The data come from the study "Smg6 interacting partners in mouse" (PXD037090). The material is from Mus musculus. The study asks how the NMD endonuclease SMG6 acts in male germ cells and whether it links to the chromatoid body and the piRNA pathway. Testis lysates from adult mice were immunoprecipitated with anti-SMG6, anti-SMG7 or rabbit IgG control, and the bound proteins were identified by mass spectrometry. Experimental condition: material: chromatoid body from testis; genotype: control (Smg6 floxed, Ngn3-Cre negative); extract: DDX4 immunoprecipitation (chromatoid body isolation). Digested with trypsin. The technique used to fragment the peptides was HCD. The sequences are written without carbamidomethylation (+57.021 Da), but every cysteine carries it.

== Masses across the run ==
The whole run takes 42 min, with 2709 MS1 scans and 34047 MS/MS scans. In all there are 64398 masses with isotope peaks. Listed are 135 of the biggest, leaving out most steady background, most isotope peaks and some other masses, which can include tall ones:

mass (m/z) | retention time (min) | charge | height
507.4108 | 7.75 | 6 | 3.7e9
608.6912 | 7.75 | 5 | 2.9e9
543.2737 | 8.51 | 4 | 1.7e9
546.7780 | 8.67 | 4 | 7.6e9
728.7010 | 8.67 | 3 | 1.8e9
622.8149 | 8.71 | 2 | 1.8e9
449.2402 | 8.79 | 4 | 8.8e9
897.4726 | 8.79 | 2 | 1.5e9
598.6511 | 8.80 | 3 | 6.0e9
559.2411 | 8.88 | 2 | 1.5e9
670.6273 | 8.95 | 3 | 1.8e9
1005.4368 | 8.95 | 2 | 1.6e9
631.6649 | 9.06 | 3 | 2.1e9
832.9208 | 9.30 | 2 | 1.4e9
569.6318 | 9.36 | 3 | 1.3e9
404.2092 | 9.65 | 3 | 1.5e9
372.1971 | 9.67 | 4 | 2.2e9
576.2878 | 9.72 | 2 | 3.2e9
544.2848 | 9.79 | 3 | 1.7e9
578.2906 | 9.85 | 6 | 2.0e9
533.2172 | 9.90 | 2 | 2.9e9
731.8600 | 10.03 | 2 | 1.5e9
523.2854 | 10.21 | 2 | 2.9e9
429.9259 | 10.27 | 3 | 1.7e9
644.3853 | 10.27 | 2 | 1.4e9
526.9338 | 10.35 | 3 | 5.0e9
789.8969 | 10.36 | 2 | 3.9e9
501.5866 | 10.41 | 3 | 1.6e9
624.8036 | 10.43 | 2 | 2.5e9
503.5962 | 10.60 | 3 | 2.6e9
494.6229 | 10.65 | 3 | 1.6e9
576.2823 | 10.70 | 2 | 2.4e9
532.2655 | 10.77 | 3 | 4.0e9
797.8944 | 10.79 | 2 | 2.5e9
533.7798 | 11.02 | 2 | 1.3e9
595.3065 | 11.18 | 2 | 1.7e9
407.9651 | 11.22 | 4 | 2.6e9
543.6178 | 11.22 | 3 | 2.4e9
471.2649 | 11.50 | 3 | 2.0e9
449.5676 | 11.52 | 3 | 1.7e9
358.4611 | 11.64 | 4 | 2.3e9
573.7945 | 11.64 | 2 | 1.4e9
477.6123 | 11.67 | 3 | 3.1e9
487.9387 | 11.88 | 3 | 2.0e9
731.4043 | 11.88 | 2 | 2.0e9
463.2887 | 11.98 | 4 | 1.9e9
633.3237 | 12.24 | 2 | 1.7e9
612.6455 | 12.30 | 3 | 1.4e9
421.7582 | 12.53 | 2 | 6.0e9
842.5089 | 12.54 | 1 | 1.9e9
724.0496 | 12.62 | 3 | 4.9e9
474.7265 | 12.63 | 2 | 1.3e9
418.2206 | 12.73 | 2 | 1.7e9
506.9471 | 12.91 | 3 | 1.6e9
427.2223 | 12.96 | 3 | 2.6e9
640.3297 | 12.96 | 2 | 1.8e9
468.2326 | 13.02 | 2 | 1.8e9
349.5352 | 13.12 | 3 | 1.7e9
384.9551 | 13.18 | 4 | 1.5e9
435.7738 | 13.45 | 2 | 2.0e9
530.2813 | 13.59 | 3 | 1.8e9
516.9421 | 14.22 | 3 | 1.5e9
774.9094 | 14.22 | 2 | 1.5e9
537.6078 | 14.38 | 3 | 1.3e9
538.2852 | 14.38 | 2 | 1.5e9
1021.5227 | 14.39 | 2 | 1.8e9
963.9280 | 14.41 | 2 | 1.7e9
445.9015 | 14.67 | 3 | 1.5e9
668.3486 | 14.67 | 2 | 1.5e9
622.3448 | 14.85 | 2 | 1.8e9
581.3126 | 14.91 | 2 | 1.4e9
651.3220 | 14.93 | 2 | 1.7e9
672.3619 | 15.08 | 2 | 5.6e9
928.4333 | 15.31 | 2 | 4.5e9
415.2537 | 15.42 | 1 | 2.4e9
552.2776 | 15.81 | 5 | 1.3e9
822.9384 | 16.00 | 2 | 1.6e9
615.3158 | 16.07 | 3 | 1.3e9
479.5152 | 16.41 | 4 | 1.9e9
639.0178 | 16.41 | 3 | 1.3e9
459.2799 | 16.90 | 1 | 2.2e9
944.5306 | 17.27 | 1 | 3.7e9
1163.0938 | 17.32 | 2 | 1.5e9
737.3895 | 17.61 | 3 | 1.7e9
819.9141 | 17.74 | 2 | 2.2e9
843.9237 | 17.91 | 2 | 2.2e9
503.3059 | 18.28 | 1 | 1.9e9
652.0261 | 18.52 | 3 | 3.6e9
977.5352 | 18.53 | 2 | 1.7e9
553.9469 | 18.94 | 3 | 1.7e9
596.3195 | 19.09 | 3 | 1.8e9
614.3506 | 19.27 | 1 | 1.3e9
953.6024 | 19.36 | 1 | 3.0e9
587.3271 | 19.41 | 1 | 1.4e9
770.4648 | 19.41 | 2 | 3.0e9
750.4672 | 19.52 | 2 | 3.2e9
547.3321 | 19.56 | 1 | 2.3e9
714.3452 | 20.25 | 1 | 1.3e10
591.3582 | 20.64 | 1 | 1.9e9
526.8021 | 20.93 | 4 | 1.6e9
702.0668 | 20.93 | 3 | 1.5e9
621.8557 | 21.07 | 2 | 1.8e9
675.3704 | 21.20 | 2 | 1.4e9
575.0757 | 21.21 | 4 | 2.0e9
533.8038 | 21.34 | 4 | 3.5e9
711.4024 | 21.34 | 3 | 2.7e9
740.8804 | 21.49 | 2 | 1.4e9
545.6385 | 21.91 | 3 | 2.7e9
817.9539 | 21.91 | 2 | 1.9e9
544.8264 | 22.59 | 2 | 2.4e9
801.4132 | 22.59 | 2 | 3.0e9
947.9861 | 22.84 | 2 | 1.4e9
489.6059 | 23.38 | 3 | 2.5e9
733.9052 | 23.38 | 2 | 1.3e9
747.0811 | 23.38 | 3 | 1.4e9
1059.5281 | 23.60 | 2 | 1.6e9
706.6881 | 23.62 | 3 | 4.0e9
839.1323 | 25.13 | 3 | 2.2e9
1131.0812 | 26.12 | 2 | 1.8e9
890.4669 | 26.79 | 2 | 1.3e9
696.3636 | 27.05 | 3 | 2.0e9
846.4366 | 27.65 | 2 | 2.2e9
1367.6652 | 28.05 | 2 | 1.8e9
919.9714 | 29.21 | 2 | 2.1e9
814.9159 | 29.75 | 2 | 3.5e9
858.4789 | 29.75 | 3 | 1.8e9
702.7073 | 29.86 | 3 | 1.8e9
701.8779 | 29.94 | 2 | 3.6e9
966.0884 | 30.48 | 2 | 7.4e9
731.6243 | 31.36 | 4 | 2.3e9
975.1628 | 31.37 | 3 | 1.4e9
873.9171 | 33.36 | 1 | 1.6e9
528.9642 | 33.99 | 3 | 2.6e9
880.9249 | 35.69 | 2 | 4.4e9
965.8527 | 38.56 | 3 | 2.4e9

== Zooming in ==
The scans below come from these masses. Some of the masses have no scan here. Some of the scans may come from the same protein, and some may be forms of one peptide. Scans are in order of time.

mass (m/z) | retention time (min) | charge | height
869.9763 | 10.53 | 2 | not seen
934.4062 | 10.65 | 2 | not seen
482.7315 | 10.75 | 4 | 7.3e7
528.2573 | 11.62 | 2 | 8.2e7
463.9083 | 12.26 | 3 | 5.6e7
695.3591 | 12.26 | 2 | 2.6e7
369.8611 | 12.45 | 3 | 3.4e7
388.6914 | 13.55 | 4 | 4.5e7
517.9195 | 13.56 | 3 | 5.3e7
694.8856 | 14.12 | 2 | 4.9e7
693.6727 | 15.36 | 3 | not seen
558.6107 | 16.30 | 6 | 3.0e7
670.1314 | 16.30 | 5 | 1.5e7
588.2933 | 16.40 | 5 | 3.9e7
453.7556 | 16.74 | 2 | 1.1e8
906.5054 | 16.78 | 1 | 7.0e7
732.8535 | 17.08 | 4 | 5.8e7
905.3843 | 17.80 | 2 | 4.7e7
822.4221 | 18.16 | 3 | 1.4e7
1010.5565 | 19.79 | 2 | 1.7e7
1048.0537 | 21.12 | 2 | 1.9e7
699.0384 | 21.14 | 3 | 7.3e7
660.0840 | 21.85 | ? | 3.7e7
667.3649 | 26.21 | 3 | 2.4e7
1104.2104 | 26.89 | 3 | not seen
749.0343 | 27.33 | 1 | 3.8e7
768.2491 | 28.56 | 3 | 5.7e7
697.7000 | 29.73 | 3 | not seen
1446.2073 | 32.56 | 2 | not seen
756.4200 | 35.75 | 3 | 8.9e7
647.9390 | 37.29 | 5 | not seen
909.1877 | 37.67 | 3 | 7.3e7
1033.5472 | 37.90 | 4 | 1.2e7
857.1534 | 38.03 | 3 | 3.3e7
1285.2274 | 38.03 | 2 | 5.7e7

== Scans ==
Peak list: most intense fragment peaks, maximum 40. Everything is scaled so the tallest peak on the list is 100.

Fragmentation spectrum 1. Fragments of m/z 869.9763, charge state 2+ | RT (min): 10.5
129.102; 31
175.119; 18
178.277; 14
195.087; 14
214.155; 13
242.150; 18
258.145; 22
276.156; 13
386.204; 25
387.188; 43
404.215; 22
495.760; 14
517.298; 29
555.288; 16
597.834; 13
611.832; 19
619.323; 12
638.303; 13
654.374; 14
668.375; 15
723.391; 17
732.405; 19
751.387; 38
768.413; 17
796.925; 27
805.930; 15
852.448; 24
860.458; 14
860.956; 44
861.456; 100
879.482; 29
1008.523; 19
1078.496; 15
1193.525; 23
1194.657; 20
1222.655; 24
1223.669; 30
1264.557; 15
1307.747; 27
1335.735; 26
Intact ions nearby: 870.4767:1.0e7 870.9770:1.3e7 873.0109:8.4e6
First choice: GHRESALKETLLQEK
Confidence: 0.99
Explained peaks:
| m/z | ion |
|---|---|
| 861.456 | precursor-NH3++ |
| 387.188 | y3-NH3 |
| 751.387 | b7 |
| 129.102 | y1-H2O |
| 517.298 | y4 |
| 879.482 | b8 |
| 796.925 | b14++ |
| 1307.747 | a12 |
| 1335.735 | b12 |
| 386.204 | y3-H2O |
| 1222.655 | b11 |
| 404.215 | y3 |
| 258.145 | y2-H2O |
| 1194.657 | a11 |
| 1008.523 | b9 |
| 732.405 | b13++ |
| 611.832 | b11++ |
| 242.150 | internal-LQ |
| 723.391 | b13-H2O++ |
| 555.288 | b10++ |
| 668.375 | b12++ |
| 495.760 | b9-H2O++ |
| 195.087 | b2 |
| 638.303 | b6 |
| 276.156 | y2 |
| 214.155 | internal-LQ-CO |

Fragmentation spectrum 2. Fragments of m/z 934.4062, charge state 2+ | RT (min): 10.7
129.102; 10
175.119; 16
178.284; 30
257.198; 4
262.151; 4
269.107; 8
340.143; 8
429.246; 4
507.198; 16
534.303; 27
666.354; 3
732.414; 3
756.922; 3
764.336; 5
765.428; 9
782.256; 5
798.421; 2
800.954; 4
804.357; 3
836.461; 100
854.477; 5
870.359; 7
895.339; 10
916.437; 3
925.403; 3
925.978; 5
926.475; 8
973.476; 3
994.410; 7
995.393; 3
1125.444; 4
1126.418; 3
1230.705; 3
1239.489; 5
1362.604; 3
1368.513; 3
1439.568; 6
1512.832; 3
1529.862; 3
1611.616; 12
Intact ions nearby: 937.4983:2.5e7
First choice: KKGDAENMVLCDGCDR
Confidence: 0.99
Explained peaks:
| m/z | ion |
|---|---|
| 175.119 | y1 |
| 507.198 | y4 |
| 1611.616 | y14 |
| 895.339 | y7 |
| 870.359 | y15++ |
| 994.410 | y8 |
| 1439.568 | y12 |
| 1239.489 | y10 |
| 782.256 | y6 |
| 429.246 | b4 |
| 257.198 | b2 |
| 1125.444 | y9 |
| 925.403 | precursor-H2O++ |
| 973.476 | b9 |

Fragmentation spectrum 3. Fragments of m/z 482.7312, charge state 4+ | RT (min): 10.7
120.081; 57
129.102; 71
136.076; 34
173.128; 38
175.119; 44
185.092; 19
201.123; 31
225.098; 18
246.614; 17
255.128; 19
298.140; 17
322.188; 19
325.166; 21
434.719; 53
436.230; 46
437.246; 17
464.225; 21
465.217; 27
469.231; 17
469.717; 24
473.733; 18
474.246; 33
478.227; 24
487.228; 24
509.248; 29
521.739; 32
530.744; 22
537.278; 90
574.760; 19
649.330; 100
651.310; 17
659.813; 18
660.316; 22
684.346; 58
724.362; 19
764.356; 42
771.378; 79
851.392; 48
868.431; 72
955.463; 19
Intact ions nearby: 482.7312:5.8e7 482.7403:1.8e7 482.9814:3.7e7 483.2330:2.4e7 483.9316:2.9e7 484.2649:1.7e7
First choice: KGADHTPEHSPSFTNFR
Confidence: 0.99
Explained peaks:
| m/z | ion |
|---|---|
| 537.278 | y4 |
| 771.378 | y6 |
| 868.431 | y7 |
| 684.346 | y5 |
| 120.081 | b3-H2O++ |
| 434.719 | y7++ |
| 436.230 | y3 |
| 175.119 | y1 |
| 521.739 | b10-H2O++ |
| 509.248 | b5 |
| 469.717 | y8-NH3++ |
| 487.228 | b9++ |
| 530.744 | b10++ |
| 660.316 | y11++ iso1 |
| 955.463 | y8 |
| 322.188 | y2 |
| 255.128 | b5++ |
| 185.092 | internal-SP |
| 659.813 | y11++ |
| 225.098 | internal-HS |
| 469.231 | y8-H2O++ |
| 246.614 | b5-NH3++ |

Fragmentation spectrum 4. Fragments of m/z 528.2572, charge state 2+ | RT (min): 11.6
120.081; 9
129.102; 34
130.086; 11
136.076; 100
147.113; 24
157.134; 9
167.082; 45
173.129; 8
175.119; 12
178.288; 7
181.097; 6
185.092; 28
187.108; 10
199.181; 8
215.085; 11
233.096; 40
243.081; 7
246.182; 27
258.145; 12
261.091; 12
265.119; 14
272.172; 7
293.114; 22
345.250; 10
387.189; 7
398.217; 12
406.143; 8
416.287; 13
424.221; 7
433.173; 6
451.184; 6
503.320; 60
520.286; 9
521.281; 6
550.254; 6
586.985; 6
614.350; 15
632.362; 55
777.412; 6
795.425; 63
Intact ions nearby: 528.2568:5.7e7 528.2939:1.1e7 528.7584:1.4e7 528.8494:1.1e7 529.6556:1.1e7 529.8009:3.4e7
First choice: EMYESAVVK
Confidence: 0.99
Explained peaks:
| m/z | ion |
|---|---|
| 136.076 | immonium Y |
| 795.425 | y7 |
| 503.320 | y5 |
| 632.362 | y6 |
| 233.096 | a2 |
| 129.102 | y1-H2O |
| 246.182 | y2 |
| 147.113 | y1 |
| 293.114 | internal-YE |
| 614.350 | y6-H2O |
| 265.119 | internal-YE-CO |
| 416.287 | y4 |
| 258.145 | internal-SAV |
| 261.091 | b2 |
| 398.217 | y7++ |
| 130.086 | y1-NH3 |
| 345.250 | y3 |
| 406.143 | b3-H2O |
| 387.189 | internal-ESAV |
| 243.081 | b2-H2O |
| 777.412 | y7-H2O |
| 451.184 | internal-YESA |

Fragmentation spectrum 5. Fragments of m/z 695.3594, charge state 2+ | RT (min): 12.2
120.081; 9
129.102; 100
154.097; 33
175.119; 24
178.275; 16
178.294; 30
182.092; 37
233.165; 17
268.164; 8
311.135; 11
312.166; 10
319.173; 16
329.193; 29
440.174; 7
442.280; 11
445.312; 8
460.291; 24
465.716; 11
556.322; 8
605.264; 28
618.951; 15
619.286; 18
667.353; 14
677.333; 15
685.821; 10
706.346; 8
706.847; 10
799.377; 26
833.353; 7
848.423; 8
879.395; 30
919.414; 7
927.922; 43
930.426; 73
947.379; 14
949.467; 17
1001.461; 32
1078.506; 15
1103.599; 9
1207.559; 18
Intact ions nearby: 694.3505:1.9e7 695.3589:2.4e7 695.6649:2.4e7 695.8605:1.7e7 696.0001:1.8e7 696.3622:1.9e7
First choice: FLKAPLDGNDSGR
Confidence: 0.90
Explained peaks:
| m/z | ion |
|---|---|
| 930.426 | y9 |
| 1001.461 | y10 |
| 605.264 | y6 |
| 175.119 | y1 |
| 460.291 | b4 |
| 233.165 | a2 |
| 319.173 | y3 |
| 465.716 | y9++ |
| 442.280 | b4-H2O |
| 120.081 | immonium F |

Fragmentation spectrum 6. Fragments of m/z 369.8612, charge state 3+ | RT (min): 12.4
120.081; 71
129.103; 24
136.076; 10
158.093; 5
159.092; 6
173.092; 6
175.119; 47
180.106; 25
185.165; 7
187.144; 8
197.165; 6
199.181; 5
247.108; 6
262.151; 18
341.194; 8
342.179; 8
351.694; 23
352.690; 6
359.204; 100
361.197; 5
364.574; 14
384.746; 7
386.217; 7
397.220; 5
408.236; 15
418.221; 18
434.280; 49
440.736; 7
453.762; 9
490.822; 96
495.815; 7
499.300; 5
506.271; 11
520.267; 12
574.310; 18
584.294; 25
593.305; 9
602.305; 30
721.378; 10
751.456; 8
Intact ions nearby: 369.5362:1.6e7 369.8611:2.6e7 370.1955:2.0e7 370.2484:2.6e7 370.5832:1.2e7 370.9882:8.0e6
First choice: GRFGPSFPSR
Confidence: 0.99
Explained peaks:
| m/z | ion |
|---|---|
| 359.204 | y3 |
| 120.081 | immonium F |
| 175.119 | y1 |
| 602.305 | b6 |
| 584.294 | b6-H2O |
| 180.106 | y3++ |
| 418.221 | b4 |
| 574.310 | a6 |
| 262.151 | y2 |
| 506.271 | y4 |
| 593.305 | y5 |
| 342.179 | y3-NH3 |
| 341.194 | y3-H2O |
| 158.093 | y1-NH3 |
| 361.197 | b3 |

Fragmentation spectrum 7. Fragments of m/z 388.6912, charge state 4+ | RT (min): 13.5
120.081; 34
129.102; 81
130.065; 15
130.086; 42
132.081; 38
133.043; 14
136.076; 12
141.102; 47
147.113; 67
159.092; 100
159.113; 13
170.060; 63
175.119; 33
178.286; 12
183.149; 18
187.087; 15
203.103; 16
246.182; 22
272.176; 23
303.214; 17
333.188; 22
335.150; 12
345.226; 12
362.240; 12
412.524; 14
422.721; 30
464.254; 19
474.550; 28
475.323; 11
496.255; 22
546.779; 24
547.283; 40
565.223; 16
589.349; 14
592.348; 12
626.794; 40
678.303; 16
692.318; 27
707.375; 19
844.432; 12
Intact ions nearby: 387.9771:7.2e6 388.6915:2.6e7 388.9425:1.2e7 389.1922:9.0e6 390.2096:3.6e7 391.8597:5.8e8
First choice: LWCTFHDKSMVK
Confidence: 0.99
Explained peaks:
| m/z | ion |
|---|---|
| 159.092 | immonium W |
| 129.102 | y1-H2O |
| 147.113 | y1 |
| 130.086 | y1-NH3 |
| 626.794 | y10++ |
| 120.081 | immonium F |
| 422.721 | y7++ |
| 546.779 | y9++ |
| 272.176 | a2 |
| 246.182 | y2 |
| 496.255 | y8++ |
| 707.375 | y6 |
| 464.254 | y4 |
| 133.043 | immonium C(cam) |
| 844.432 | y7 |
| 592.348 | y5 |

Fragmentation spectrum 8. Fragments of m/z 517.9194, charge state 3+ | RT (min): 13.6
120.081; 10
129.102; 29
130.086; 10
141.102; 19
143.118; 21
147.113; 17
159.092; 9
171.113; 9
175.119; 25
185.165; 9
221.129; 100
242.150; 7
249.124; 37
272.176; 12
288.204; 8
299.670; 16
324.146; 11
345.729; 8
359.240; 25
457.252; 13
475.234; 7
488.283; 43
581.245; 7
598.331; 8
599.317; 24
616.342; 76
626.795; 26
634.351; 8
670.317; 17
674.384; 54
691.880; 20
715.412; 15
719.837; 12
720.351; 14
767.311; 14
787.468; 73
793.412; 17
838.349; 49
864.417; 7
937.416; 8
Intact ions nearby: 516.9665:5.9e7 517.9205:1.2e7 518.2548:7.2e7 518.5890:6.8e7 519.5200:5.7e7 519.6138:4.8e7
First choice: LWCTFHDKSMVK
Confidence: 0.90
Explained peaks:
| m/z | ion |
|---|---|
| 129.102 | y1-H2O |
| 626.795 | y10++ |
| 147.113 | y1 |
| 272.176 | a2 |
| 719.837 | y11++ |
| 120.081 | immonium F |
| 130.086 | y1-NH3 |
| 159.092 | immonium W |

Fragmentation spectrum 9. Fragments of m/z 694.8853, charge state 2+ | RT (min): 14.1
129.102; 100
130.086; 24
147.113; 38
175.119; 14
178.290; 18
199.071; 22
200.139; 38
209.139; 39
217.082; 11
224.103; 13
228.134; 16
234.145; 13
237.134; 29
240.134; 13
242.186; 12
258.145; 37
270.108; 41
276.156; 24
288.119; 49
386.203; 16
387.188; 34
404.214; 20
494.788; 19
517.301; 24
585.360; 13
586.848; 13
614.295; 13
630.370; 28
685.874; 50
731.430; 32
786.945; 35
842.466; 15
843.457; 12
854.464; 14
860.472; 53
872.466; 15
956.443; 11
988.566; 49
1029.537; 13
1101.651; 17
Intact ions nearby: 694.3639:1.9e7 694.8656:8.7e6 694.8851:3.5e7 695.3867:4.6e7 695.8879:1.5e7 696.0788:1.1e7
Compared with scan 1, this peptide measures about 350.18 Da lighter. Shared peaks include that scan's y2, y3 and y4. Shifted by that mass: scan 1's b6 to 288.119 (b3 here), b11 to 872.466 (b8 here).
First choice: ESALKETLLQEK
Confidence: 0.99
Explained peaks:
| m/z | ion |
|---|---|
| 129.102 | y1-H2O |
| 860.472 | y7 |
| 685.874 | precursor-H2O++ |
| 988.566 | y8 |
| 288.119 | b3 |
| 270.108 | b3-H2O |
| 147.113 | y1 |
| 258.145 | y2-H2O |
| 387.188 | y3-NH3 |
| 731.430 | y6 |
| 130.086 | y1-NH3 |
| 517.301 | y4 |
| 276.156 | y2 |
| 199.071 | b2-H2O |
| 404.214 | y3 |
| 494.788 | y8++ |
| 1101.651 | y9 |
| 386.203 | y3-H2O |
| 842.466 | y7-H2O |
| 872.466 | b8 |
| 854.464 | b8-H2O |
| 586.848 | y10++ |
| 242.186 | internal-LK |
| 217.082 | b2 |

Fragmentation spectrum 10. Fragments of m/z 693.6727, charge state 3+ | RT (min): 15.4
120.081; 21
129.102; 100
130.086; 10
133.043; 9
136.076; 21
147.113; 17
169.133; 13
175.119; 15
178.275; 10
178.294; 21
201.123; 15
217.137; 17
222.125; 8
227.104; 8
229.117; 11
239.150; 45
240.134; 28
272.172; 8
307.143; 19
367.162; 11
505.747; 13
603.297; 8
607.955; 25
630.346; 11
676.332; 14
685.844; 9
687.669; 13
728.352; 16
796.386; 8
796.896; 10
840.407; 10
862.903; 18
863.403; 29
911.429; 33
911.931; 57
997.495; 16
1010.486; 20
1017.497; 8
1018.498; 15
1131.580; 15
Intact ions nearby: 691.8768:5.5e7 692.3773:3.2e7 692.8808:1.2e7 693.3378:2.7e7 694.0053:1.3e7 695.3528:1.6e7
First choice: QKPPGDLRPDEEVFYCK at M+1
Confidence: 0.90
Explained peaks:
| m/z | ion |
|---|---|
| 129.102 | y1-H2O |
| 911.931 | y15++ iso1 |
| 239.150 | b2-H2O |
| 911.429 | y15++ |
| 863.403 | y14++ iso1 |
| 240.134 | b2-NH3 |
| 607.955 | y15+++ |
| 136.076 | immonium Y |
| 120.081 | b2-H2O++ |
| 307.143 | y2 |
| 862.903 | y14++ |
| 147.113 | y1 |
| 728.352 | y11++ |
| 687.669 | precursor-NH3+++ |
| 367.162 | internal-PPGD |
| 130.086 | y1-NH3 |
| 133.043 | immonium C(cam) |
| 796.386 | b14-NH3++ |

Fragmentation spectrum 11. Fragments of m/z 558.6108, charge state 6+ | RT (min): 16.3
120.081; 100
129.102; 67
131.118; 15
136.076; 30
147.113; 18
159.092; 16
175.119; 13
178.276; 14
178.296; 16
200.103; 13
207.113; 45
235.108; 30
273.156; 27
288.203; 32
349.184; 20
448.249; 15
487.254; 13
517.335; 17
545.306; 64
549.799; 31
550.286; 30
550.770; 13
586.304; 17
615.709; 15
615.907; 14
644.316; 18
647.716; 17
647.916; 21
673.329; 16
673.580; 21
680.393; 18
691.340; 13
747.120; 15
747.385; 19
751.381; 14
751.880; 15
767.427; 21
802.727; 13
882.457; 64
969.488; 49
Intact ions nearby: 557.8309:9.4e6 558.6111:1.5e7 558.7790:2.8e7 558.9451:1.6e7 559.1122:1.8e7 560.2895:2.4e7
First choice: ICAQLAHFSEEKFHFSDKPQADSKPVSSR
Confidence: 0.90
Explained peaks:
| m/z | ion |
|---|---|
| 120.081 | immonium F |
| 545.306 | y5 |
| 550.286 | y15+++ |
| 273.156 | y5++ |
| 349.184 | y3 |
| 586.304 | b5 |
| 448.249 | y4 |
| 751.880 | y14++ iso1 |
| 751.381 | y14++ |
| 175.119 | y1 |
| 802.727 | y21+++ |

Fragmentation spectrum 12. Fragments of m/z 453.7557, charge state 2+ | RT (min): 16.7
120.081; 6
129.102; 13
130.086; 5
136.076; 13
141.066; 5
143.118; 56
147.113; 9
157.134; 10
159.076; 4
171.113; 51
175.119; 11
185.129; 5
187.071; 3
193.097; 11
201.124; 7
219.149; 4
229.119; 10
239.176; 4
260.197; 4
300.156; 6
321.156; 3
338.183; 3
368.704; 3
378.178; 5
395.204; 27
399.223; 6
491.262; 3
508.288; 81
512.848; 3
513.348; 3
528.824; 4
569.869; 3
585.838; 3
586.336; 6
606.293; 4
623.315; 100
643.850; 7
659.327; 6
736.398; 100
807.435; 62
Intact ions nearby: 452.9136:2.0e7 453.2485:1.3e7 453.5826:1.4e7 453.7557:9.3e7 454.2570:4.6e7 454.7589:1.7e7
First choice: VAIDLGYR
Confidence: 0.99
Explained peaks:
| m/z | ion |
|---|---|
| 736.398 | y6 |
| 623.315 | y5 |
| 508.288 | y4 |
| 807.435 | y7 |
| 143.118 | a2 |
| 171.113 | b2 |
| 395.204 | y3 |
| 136.076 | immonium Y |
| 175.119 | y1 |
| 157.134 | internal-AI-CO |
| 229.119 | internal-ID |
| 201.124 | internal-ID-CO |
| 399.223 | b4 |
| 300.156 | internal-AID |
| 378.178 | y3-NH3 |
| 185.129 | internal-AI |
| 606.293 | y5-NH3 |
| 491.262 | y4-NH3 |
| 338.183 | y2 |
| 321.156 | y2-NH3 |
| 368.704 | y6++ |

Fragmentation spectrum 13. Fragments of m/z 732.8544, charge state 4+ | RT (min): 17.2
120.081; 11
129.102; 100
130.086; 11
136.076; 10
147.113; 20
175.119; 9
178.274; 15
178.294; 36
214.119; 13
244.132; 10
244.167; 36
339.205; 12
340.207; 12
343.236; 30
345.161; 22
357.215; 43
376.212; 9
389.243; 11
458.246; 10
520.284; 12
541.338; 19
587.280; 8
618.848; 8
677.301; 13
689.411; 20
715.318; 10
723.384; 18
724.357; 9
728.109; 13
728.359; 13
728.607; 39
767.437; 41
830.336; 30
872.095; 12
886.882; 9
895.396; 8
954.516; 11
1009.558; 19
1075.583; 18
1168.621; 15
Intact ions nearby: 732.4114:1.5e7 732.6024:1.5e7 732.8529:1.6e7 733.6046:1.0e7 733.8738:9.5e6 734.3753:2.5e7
First choice: QWSKPREDMECDDLKELPEPTPVK at M+1
Confidence: 0.60
Explained peaks:
| m/z | ion |
|---|---|
| 129.102 | y1-H2O |
| 357.215 | internal-DLK |
| 767.437 | y7 |
| 728.607 | precursor-NH3++++ iso1 |
| 830.336 | b13-H2O++ |
| 343.236 | y3 |
| 147.113 | y1 |
| 1009.558 | y9 |
| 541.338 | y5 |
| 728.109 | precursor-H2O++++ |
| 728.359 | precursor-NH3++++ |
| 130.086 | y1-NH3 |
| 715.318 | b11-H2O++ |
| 886.882 | b14-H2O++ |

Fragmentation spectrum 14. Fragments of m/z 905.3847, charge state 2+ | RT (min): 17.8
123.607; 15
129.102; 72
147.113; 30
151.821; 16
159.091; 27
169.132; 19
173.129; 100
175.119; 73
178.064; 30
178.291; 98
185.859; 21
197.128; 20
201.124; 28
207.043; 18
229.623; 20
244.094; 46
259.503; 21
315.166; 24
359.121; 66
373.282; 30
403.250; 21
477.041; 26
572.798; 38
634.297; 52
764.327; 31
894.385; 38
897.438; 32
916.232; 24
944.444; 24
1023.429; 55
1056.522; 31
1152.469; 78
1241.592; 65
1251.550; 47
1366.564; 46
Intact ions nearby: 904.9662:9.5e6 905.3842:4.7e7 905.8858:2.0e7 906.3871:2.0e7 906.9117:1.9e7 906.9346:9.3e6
First choice: TVNEDVEEMEMEQAR
Confidence: 0.99
Explained peaks:
| m/z | ion |
|---|---|
| 173.129 | a2 |
| 1152.469 | y9 |
| 175.119 | y1 |
| 359.121 | internal-NED |
| 1023.429 | y8 |
| 634.297 | y5 |
| 1251.550 | y10 |
| 1366.564 | y11 |
| 894.385 | y7 |
| 201.124 | b2 |
| 315.166 | b3 |

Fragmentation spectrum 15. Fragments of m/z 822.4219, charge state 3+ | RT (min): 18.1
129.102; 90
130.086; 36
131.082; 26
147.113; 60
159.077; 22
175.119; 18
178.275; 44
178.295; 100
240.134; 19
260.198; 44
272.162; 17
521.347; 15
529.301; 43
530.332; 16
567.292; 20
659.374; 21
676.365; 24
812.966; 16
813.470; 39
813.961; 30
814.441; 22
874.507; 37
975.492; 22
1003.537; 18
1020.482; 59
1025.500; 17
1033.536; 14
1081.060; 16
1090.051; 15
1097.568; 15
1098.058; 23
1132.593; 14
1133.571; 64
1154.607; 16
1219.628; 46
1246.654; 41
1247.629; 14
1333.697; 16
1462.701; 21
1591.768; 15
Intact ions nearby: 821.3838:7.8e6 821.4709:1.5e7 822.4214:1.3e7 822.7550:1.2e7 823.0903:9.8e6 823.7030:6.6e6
First choice: SALENGRYELLSEESKENGVIK
Confidence: 0.99
Explained peaks:
| m/z | ion |
|---|---|
| 129.102 | y1-H2O |
| 1133.571 | b10 |
| 147.113 | y1 |
| 1020.482 | b9 |
| 1219.628 | y11 |
| 260.198 | y2 |
| 1246.654 | b11 |
| 874.507 | y8 |
| 130.086 | y1-NH3 |
| 131.082 | a2 |
| 159.077 | b2 |
| 1462.701 | b13 |
| 659.374 | y6 |
| 567.292 | b10++ |
| 1003.537 | y9 |
| 1025.500 | b18++ |
| 272.162 | b3 |
| 530.332 | y5 |
| 1333.697 | b12 |
| 1591.768 | b14 |
| 1097.568 | y19++ |
| 1132.593 | y10 |

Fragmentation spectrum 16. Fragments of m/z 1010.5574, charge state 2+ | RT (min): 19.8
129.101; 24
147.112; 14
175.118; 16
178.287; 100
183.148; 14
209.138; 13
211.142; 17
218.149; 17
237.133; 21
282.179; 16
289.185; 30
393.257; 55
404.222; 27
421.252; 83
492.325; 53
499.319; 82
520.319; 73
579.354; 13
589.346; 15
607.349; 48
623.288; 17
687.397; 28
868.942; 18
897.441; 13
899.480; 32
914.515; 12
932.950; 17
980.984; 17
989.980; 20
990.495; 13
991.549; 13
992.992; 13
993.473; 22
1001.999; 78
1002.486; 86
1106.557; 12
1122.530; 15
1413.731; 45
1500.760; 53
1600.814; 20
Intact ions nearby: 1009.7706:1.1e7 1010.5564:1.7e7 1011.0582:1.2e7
First choice: LGLHVSPSTVDQVSTPLAAK
Confidence: 0.99
Explained peaks:
| m/z | ion |
|---|---|
| 421.252 | b4 |
| 499.319 | y5 |
| 520.319 | b5 |
| 393.257 | a4 |
| 492.325 | a5 |
| 607.349 | b6 |
| 1413.731 | y14 |
| 289.185 | y3 |
| 687.397 | y7 |
| 129.101 | y1-H2O |
| 1600.814 | b16-H2O |
| 218.149 | y2 |
| 282.179 | internal-PLA |
| 589.346 | b6-H2O |
| 147.112 | y1 |
| 579.354 | a6 |
| 991.549 | b10 |
| 914.515 | y9 |

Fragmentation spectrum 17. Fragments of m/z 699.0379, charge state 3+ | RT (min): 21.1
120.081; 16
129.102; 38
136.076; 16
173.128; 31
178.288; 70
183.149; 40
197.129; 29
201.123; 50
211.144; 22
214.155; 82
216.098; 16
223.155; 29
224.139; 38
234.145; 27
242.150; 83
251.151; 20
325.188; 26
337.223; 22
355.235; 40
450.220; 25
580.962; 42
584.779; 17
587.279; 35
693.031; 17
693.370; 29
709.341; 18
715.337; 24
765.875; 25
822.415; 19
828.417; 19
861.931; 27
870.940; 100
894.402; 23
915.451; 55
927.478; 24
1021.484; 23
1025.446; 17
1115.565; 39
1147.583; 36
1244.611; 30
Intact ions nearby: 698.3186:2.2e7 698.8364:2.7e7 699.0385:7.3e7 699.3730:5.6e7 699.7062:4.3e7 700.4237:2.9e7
First choice: QLIPLNTAESLSLQHSESK
Confidence: 0.99
Explained peaks:
| m/z | ion |
|---|---|
| 870.940 | y16++ |
| 242.150 | b2 |
| 214.155 | a2 |
| 915.451 | y8 |
| 201.123 | internal-SL |
| 580.962 | y16+++ |
| 355.235 | b3 |
| 183.149 | internal-IP-CO |
| 1115.565 | y10 |
| 224.139 | b2-H2O |
| 129.102 | y1-H2O |
| 587.279 | y5 |
| 173.128 | internal-SL-CO |
| 1244.611 | y11 |
| 693.370 | precursor-NH3+++ |
| 861.931 | y16-H2O++ |
| 234.145 | y2 |
| 325.188 | internal-PLN |
| 450.220 | y4 |
| 765.875 | y14++ |
| 927.478 | y17++ |
| 715.337 | y6 |
| 337.223 | b3-H2O |
| 211.144 | internal-IP |
| 822.415 | y15++ |
| 828.417 | y7 |
| 693.031 | precursor-H2O+++ |
| 216.098 | internal-NT |

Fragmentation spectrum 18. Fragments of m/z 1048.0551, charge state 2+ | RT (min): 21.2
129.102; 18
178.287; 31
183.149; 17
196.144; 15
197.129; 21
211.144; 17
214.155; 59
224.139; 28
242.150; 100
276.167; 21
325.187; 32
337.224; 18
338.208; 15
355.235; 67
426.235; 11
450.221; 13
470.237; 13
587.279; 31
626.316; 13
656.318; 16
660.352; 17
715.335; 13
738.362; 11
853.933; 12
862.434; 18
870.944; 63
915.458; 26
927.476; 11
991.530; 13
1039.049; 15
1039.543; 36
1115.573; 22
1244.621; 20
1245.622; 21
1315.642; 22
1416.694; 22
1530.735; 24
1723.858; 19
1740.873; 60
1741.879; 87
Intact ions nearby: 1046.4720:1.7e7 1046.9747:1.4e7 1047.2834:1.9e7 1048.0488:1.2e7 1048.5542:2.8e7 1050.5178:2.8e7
The same neutral mass as scan 17, in a different charge state and at about the same time. Recurring here: that scan's y4, y5, y6, y8, y10, y11, y16++ and y17++.
First choice: QLIPLNTAESLSLQHSESK
Confidence: 0.99
Explained peaks:
| m/z | ion |
|---|---|
| 242.150 | b2 |
| 1741.879 | y16 iso1 |
| 355.235 | b3 |
| 870.944 | y16++ |
| 1740.873 | y16 |
| 214.155 | a2 |
| 1039.543 | precursor-NH3++ |
| 325.187 | internal-PLN |
| 587.279 | y5 |
| 224.139 | b2-H2O |
| 915.458 | y8 |
| 1530.735 | y14 |
| 1115.573 | y10 |
| 1315.642 | y12 |
| 1416.694 | y13 |
| 1245.622 | y11 iso1 |
| 1244.621 | y11 |
| 1723.858 | y16-NH3 |
| 129.102 | y1-H2O |
| 337.224 | b3-H2O |
| 862.434 | y16-NH3++ |
| 183.149 | internal-IP-CO |
| 211.144 | internal-IP |
| 338.208 | b3-NH3 |
| 1039.049 | precursor-H2O++ |
| 626.316 | internal-PLNTAE |
| 715.335 | y6 |
| 450.221 | y4 |
| 927.476 | y17++ |
| 426.235 | internal-PLNT |

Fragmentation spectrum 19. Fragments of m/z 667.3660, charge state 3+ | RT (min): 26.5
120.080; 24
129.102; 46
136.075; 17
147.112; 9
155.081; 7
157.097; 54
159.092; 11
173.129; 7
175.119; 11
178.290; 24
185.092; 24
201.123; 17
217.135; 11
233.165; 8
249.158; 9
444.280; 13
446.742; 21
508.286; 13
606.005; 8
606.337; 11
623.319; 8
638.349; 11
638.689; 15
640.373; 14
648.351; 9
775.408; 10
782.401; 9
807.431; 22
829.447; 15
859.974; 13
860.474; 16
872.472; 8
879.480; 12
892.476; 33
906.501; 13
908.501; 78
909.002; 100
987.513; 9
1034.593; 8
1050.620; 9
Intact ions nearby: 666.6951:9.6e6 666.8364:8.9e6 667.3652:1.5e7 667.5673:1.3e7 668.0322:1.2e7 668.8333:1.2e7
Relative to scan 12, this peptide measures about 1093.58 Da heavier. Recurring here: scan 12's y1, y4, y5 and y7.
First choice: SPPGQVTEAVKVAIDLGYR
Confidence: 0.90
Explained peaks:
| m/z | ion |
|---|---|
| 909.002 | y17++ iso1 |
| 908.501 | y17++ |
| 157.097 | a2 |
| 185.092 | b2 |
| 807.431 | y7 |
| 136.075 | immonium Y |
| 860.474 | y16++ iso1 |
| 638.689 | y18+++ iso1 |
| 859.974 | y16++ |
| 906.501 | y8 |
| 508.286 | y4 |
| 606.337 | y17+++ iso1 |
| 175.119 | y1 |
| 638.349 | y18+++ |
| 1034.593 | y9 |
| 623.319 | y5 |
| 606.005 | y17+++ |

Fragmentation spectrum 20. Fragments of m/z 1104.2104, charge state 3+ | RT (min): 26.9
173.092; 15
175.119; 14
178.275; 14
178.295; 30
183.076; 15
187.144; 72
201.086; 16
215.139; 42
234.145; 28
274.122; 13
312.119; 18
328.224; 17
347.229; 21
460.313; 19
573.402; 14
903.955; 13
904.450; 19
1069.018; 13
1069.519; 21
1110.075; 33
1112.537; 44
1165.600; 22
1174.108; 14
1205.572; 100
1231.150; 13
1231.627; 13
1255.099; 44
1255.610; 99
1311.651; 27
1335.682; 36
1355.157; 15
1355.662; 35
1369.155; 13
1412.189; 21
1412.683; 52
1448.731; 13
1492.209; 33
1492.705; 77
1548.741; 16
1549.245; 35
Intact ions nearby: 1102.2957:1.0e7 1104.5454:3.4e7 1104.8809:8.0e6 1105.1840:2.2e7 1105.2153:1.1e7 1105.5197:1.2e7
First choice: TILCNSLVWSCAVTGRPGLTYQEALESER
Confidence: 0.90
Explained peaks:
| m/z | ion |
|---|---|
| 1205.572 | y21++ |
| 1255.610 | y22++ iso1 |
| 1492.705 | y13 |
| 187.144 | a2 |
| 1412.683 | y25++ iso1 |
| 1112.537 | y20++ |
| 1255.099 | y22++ |
| 215.139 | b2 |
| 1355.662 | y24++ iso1 |
| 1549.245 | y27++ iso1 |
| 1492.209 | y26++ |
| 1311.651 | y23++ |
| 1412.189 | y25++ |
| 1069.519 | y19++ iso1 |
| 904.450 | y16++ iso1 |
| 328.224 | b3 |
| 1548.741 | y27++ |
| 201.086 | internal-EA |
| 1355.157 | y24++ |
| 183.076 | internal-EA-H2O |
| 173.092 | internal-EA-CO |
| 175.119 | y1 |
| 1069.018 | y19++ |
| 274.122 | internal-LC |
| 903.955 | y16++ |

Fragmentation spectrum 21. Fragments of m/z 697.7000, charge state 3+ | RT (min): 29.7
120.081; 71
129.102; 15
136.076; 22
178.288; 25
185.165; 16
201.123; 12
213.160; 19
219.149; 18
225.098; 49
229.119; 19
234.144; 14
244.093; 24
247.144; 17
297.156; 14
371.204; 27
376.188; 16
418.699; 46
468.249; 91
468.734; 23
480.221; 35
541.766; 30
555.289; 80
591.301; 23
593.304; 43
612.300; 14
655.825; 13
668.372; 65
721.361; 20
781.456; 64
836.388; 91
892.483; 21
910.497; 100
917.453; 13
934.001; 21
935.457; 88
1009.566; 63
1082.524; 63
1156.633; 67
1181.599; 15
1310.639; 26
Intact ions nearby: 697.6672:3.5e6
First choice: HSPSALQDVFVELLSPHSK
Confidence: 0.99
Explained peaks:
| m/z | ion |
|---|---|
| 910.497 | y8 |
| 836.388 | b8 |
| 935.457 | b9 |
| 555.289 | y5 |
| 120.081 | immonium F |
| 1156.633 | y10 |
| 668.372 | y6 |
| 781.456 | y7 |
| 1009.566 | y9 |
| 1082.524 | b10 |
| 225.098 | b2 |
| 418.699 | b8++ |
| 593.304 | b6 |
| 480.221 | b5 |
| 541.766 | b10++ |
| 371.204 | y3 |
| 1310.639 | b12 |
| 244.093 | internal-QD |
| 591.301 | b11++ |
| 892.483 | y8-H2O |
| 934.001 | y17++ |
| 721.361 | b7 |
| 229.119 | internal-VE |
| 219.149 | internal-VF-CO |
| 247.144 | internal-VF |
| 376.188 | internal-FVE |
| 129.102 | y1-H2O |
| 1181.599 | b11 |
| 297.156 | b6++ |
| 234.144 | y2 |
| 612.300 | internal-PSALQD |
| 917.453 | b9-H2O |
| 655.825 | b12++ |
| 201.123 | internal-LS |

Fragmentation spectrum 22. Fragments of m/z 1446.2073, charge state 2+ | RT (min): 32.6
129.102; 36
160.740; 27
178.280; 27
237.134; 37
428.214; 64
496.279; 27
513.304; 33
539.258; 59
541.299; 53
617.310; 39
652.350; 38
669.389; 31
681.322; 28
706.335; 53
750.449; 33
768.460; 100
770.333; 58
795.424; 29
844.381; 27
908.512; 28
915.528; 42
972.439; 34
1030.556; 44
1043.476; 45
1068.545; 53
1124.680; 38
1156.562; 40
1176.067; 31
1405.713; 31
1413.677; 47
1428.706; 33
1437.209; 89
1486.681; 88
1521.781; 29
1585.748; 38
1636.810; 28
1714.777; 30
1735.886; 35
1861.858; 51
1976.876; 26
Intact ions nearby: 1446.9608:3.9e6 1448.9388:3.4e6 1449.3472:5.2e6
First choice: IAENLKVFDFEVSSEDMATLLSYNR
Confidence: 0.99
Explained peaks:
| m/z | ion |
|---|---|
| 768.460 | b7 |
| 1437.209 | precursor-H2O++ |
| 1486.681 | y13 |
| 428.214 | b4 |
| 539.258 | y4 |
| 541.299 | b5 |
| 1068.545 | y9 |
| 1861.858 | y16 |
| 1030.556 | b9 |
| 915.528 | b8 |
| 652.350 | y5 |
| 1585.748 | y14 |
| 513.304 | a5 |
| 750.449 | b7-H2O |
| 669.389 | b6 |
| 1405.713 | b12 |
| 1176.067 | y20++ |
| 1714.777 | y15 |
| 1976.876 | y17 |
Further peaks fit a co-eluting peptide: VHTVEDYQAIVDAEWNILYDKLEK [z=2] - b2 237.134, b6 681.322, y6 795.424, b7 844.381, y7 908.512, b8 972.439, b9 1043.476, b10 1156.562, y12 1521.781, y13 1636.810, y14 1735.886

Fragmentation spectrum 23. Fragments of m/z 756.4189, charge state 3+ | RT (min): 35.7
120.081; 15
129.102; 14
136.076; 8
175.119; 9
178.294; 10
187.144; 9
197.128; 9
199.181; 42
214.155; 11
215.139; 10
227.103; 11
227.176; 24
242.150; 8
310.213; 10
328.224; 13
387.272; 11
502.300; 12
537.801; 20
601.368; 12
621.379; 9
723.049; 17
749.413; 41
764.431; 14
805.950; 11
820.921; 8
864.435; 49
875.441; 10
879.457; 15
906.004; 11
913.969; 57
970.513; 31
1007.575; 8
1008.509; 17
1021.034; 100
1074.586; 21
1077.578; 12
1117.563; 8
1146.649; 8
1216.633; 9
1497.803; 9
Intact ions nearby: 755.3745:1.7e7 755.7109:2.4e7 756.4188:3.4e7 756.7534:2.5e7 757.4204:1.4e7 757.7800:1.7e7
First choice: LLTLVSTRDFIEDYVDVLR
Confidence: 0.90
Explained peaks:
| m/z | ion |
|---|---|
| 1021.034 | y17++ |
| 913.969 | y15++ |
| 864.435 | y14++ |
| 199.181 | a2 |
| 970.513 | y16++ |
| 227.176 | b2 |
| 1008.509 | y8 |
| 879.457 | y7 |
| 120.081 | immonium F |
| 764.431 | y6 |
| 328.224 | b3 |
| 502.300 | y4 |
| 1077.578 | y18++ |
| 601.368 | y5 |
| 387.272 | y3 |
| 215.139 | internal-LT |
| 310.213 | b3-H2O |
| 187.144 | internal-LT-CO |
| 175.119 | y1 |
| 197.128 | internal-LT-H2O |
| 1146.649 | b10 |
| 820.921 | y13++ |
| 136.076 | immonium Y |

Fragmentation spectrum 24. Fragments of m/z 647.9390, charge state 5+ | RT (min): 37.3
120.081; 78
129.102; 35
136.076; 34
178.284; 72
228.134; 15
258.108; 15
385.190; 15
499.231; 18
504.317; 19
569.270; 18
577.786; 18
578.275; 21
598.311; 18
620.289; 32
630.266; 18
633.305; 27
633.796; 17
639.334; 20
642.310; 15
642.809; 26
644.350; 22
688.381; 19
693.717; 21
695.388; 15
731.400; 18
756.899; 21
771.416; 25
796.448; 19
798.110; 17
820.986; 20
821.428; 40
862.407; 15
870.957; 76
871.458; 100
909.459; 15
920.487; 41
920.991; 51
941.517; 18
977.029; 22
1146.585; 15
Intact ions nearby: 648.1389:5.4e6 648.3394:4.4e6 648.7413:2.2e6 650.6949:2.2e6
First choice: QGGVHELSAFEQLVVELVRHDDSWPFLK
Confidence: 0.90
Explained peaks:
| m/z | ion |
|---|---|
| 871.458 | y14++ iso1 |
| 120.081 | immonium F |
| 870.957 | y14++ |
| 920.991 | y15++ iso1 |
| 920.487 | y15++ |
| 821.428 | y13++ |
| 129.102 | y1-H2O |
| 633.305 | b12-H2O++ |
| 977.029 | y16++ |
| 756.899 | y12++ |
| 578.275 | b11++ |
| 504.317 | y4 |
| 569.270 | b11-H2O++ |
| 633.796 | b12-NH3++ |
| 862.407 | b9-NH3 |
| 642.310 | b12++ |

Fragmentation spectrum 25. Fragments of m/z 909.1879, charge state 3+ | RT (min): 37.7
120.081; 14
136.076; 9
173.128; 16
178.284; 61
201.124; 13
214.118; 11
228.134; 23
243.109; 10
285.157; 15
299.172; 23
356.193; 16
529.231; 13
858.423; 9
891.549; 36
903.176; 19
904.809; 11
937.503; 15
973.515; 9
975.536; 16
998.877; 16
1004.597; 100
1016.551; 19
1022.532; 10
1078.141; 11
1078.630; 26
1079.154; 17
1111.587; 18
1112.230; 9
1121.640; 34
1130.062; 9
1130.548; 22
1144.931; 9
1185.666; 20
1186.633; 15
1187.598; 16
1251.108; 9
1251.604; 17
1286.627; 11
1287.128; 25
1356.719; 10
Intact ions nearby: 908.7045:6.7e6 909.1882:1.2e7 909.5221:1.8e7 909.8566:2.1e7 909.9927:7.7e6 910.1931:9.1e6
First choice: QNLQSFPEPLIIPVLYLTNLTRR
Confidence: 0.90
Explained peaks:
| m/z | ion |
|---|---|
| 1004.597 | y17++ |
| 891.549 | y15++ |
| 1121.640 | y19++ |
| 1185.666 | y20++ |
| 903.176 | precursor-H2O+++ |
| 356.193 | b3 |
| 120.081 | immonium F |
| 1078.141 | y18++ |
| 243.109 | b2 |
| 136.076 | immonium Y |

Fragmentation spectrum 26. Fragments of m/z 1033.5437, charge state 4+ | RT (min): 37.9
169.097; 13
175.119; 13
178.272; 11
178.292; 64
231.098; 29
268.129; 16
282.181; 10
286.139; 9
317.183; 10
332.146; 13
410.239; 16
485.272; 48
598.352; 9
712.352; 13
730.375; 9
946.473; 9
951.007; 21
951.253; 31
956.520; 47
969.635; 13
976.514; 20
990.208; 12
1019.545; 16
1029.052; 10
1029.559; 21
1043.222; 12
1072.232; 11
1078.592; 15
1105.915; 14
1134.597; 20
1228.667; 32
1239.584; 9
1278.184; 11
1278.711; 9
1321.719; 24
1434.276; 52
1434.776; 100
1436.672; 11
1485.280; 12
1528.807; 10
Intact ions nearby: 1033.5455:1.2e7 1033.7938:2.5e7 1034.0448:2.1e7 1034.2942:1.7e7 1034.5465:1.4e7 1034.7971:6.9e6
First choice: TETPSTISTSASTPQSVSNVVHYLALALFQIEQGIERR
Confidence: 0.90
Explained peaks:
| m/z | ion |
|---|---|
| 1434.776 | y25++ iso1 |
| 1434.276 | y25++ |
| 956.520 | y25+++ |
| 1228.667 | y21++ |
| 231.098 | b2 |
| 1321.719 | y23++ |
| 1029.559 | y17++ iso1 |
| 1134.597 | y31+++ |
| 268.129 | internal-TPS-H2O |
| 1078.592 | y18++ |
| 175.119 | y1 |
| 332.146 | b3 |
| 712.352 | b7-H2O |
| 990.208 | y26+++ |
| 1278.184 | y22++ |
| 1029.052 | y17++ |
| 286.139 | internal-TPS |
| 730.375 | b7 |

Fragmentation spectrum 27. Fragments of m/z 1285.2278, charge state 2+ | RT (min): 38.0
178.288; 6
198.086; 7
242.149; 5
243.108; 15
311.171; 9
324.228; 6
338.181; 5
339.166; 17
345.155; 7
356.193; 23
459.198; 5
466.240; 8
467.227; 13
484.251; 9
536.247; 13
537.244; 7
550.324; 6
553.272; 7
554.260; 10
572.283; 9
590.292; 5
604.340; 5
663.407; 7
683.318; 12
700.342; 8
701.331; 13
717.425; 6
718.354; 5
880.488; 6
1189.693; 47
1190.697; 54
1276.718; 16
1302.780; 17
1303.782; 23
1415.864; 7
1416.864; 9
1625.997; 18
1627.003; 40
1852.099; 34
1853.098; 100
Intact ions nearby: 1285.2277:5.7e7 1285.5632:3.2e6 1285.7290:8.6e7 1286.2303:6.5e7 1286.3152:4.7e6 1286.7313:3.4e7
First choice: QNLQSFPEPLIIPVLYLTNLTR
Confidence: 0.99
Explained peaks:
| m/z | ion |
|---|---|
| 1190.697 | y10 iso1 |
| 1189.693 | y10 |
| 1852.099 | y16 |
| 356.193 | b3 |
| 1303.782 | y11 iso1 |
| 1625.997 | y14 |
| 339.166 | b3-NH3 |
| 1302.780 | y11 |
| 1276.718 | precursor-NH3++ |
| 243.108 | b2 |
| 467.227 | b4-NH3 |
| 701.331 | b6-NH3 |
| 554.260 | b5-NH3 |
| 1416.864 | y12 iso1 |
| 484.251 | b4 |
| 700.342 | b6-H2O |
| 466.240 | b4-H2O |
| 663.407 | internal-PEPLII |
| 1415.864 | y12 |
| 553.272 | b5-H2O |
| 550.324 | internal-PEPLI |
| 324.228 | internal-PLI |
| 880.488 | y7 |
| 717.425 | y6 |
| 604.340 | y5 |
| 718.354 | b6 |
| 242.149 | internal-LQ |
| 338.181 | b3-H2O |

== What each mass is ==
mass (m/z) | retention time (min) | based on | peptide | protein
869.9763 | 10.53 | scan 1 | GHRESALKETLLQEK | Baz1a
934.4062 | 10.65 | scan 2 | KKGDAENMVLCDGCDR | Baz1a
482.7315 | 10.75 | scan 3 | KGADHTPEHSPSFTNFR | Baz1a
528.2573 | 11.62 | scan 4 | EMYESAVVK | Baz1a
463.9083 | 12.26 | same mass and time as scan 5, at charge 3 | FLKAPLDGNDSGR | Baz1a
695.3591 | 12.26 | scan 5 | FLKAPLDGNDSGR | Baz1a
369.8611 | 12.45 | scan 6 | GRFGPSFPSR | Baz1a
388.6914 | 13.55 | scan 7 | LWCTFHDKSMVK | Akr1b1
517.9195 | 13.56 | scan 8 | LWCTFHDKSMVK | Akr1b1
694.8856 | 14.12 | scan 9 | ESALKETLLQEK | Baz1a
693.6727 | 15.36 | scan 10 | QKPPGDLRPDEEVFYCK at M+1 | Baz1a
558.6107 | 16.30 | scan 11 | ICAQLAHFSEEKFHFSDKPQADSKPVSSR | Baz1a
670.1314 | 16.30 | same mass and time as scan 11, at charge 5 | ICAQLAHFSEEKFHFSDKPQADSKPVSSR | Baz1a
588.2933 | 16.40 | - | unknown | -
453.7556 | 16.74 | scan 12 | VAIDLGYR | Akr1b1
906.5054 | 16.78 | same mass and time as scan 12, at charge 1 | VAIDLGYR | Akr1b1
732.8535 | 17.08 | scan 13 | QWSKPREDMECDDLKELPEPTPVK at M+1 (uncertain) | Baz1a, if the peptide is right
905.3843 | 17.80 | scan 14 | TVNEDVEEMEMEQAR | Baz1a
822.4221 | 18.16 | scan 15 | SALENGRYELLSEESKENGVIK | Baz1a
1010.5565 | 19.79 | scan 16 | LGLHVSPSTVDQVSTPLAAK | Baz1a
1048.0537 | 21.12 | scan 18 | QLIPLNTAESLSLQHSESK | Baz1a
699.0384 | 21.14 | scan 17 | QLIPLNTAESLSLQHSESK | Baz1a
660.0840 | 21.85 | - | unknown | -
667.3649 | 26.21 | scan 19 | SPPGQVTEAVKVAIDLGYR | Akr1b1
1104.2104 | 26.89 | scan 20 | TILCNSLVWSCAVTGRPGLTYQEALESER | Baz1a
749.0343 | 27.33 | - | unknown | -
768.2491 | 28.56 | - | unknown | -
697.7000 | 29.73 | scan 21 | HSPSALQDVFVELLSPHSK | Baz1a
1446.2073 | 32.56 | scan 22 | IAENLKVFDFEVSSEDMATLLSYNR | Akr1b1
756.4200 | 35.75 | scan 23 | LLTLVSTRDFIEDYVDVLR | Baz1a
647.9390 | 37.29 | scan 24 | QGGVHELSAFEQLVVELVRHDDSWPFLK | Baz1a
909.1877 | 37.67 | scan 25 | QNLQSFPEPLIIPVLYLTNLTRR | Baz1a
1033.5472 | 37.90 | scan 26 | TETPSTISTSASTPQSVSNVVHYLALALFQIEQGIERR | Baz1a
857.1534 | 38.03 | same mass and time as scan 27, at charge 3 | QNLQSFPEPLIIPVLYLTNLTR | Baz1a
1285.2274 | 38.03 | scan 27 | QNLQSFPEPLIIPVLYLTNLTR | Baz1a

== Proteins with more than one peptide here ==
- Scans 1, 2, 3, 4, 5, 6, 9, 10, 11, 14, 15, 16, 17, 18, 20, 21, 23, 24, 25, 26 and 27: 20 peptides of Bromodomain adjacent to zinc finger domain protein 1A (Baz1a, O88379). These scans cover residues 12-28, 44-72, 76-98, 200-208, 625-643, 914-928, 931-959, 1010-1046, 1058-1108, 1157-1172, 1277-1286, 1338-1356, 1361-1377, 1386-1404, 1428-1455 and 1532-1551 of its 1555 residues. Scan 13 may belong here too.
- Scans 7, 8, 12, 19 and 22: 4 peptides of Aldo-keto reductase family 1 member B1 (Akr1b1, P45376). These scans cover residues 23-41, 79-90 and 270-294 of its 316 residues.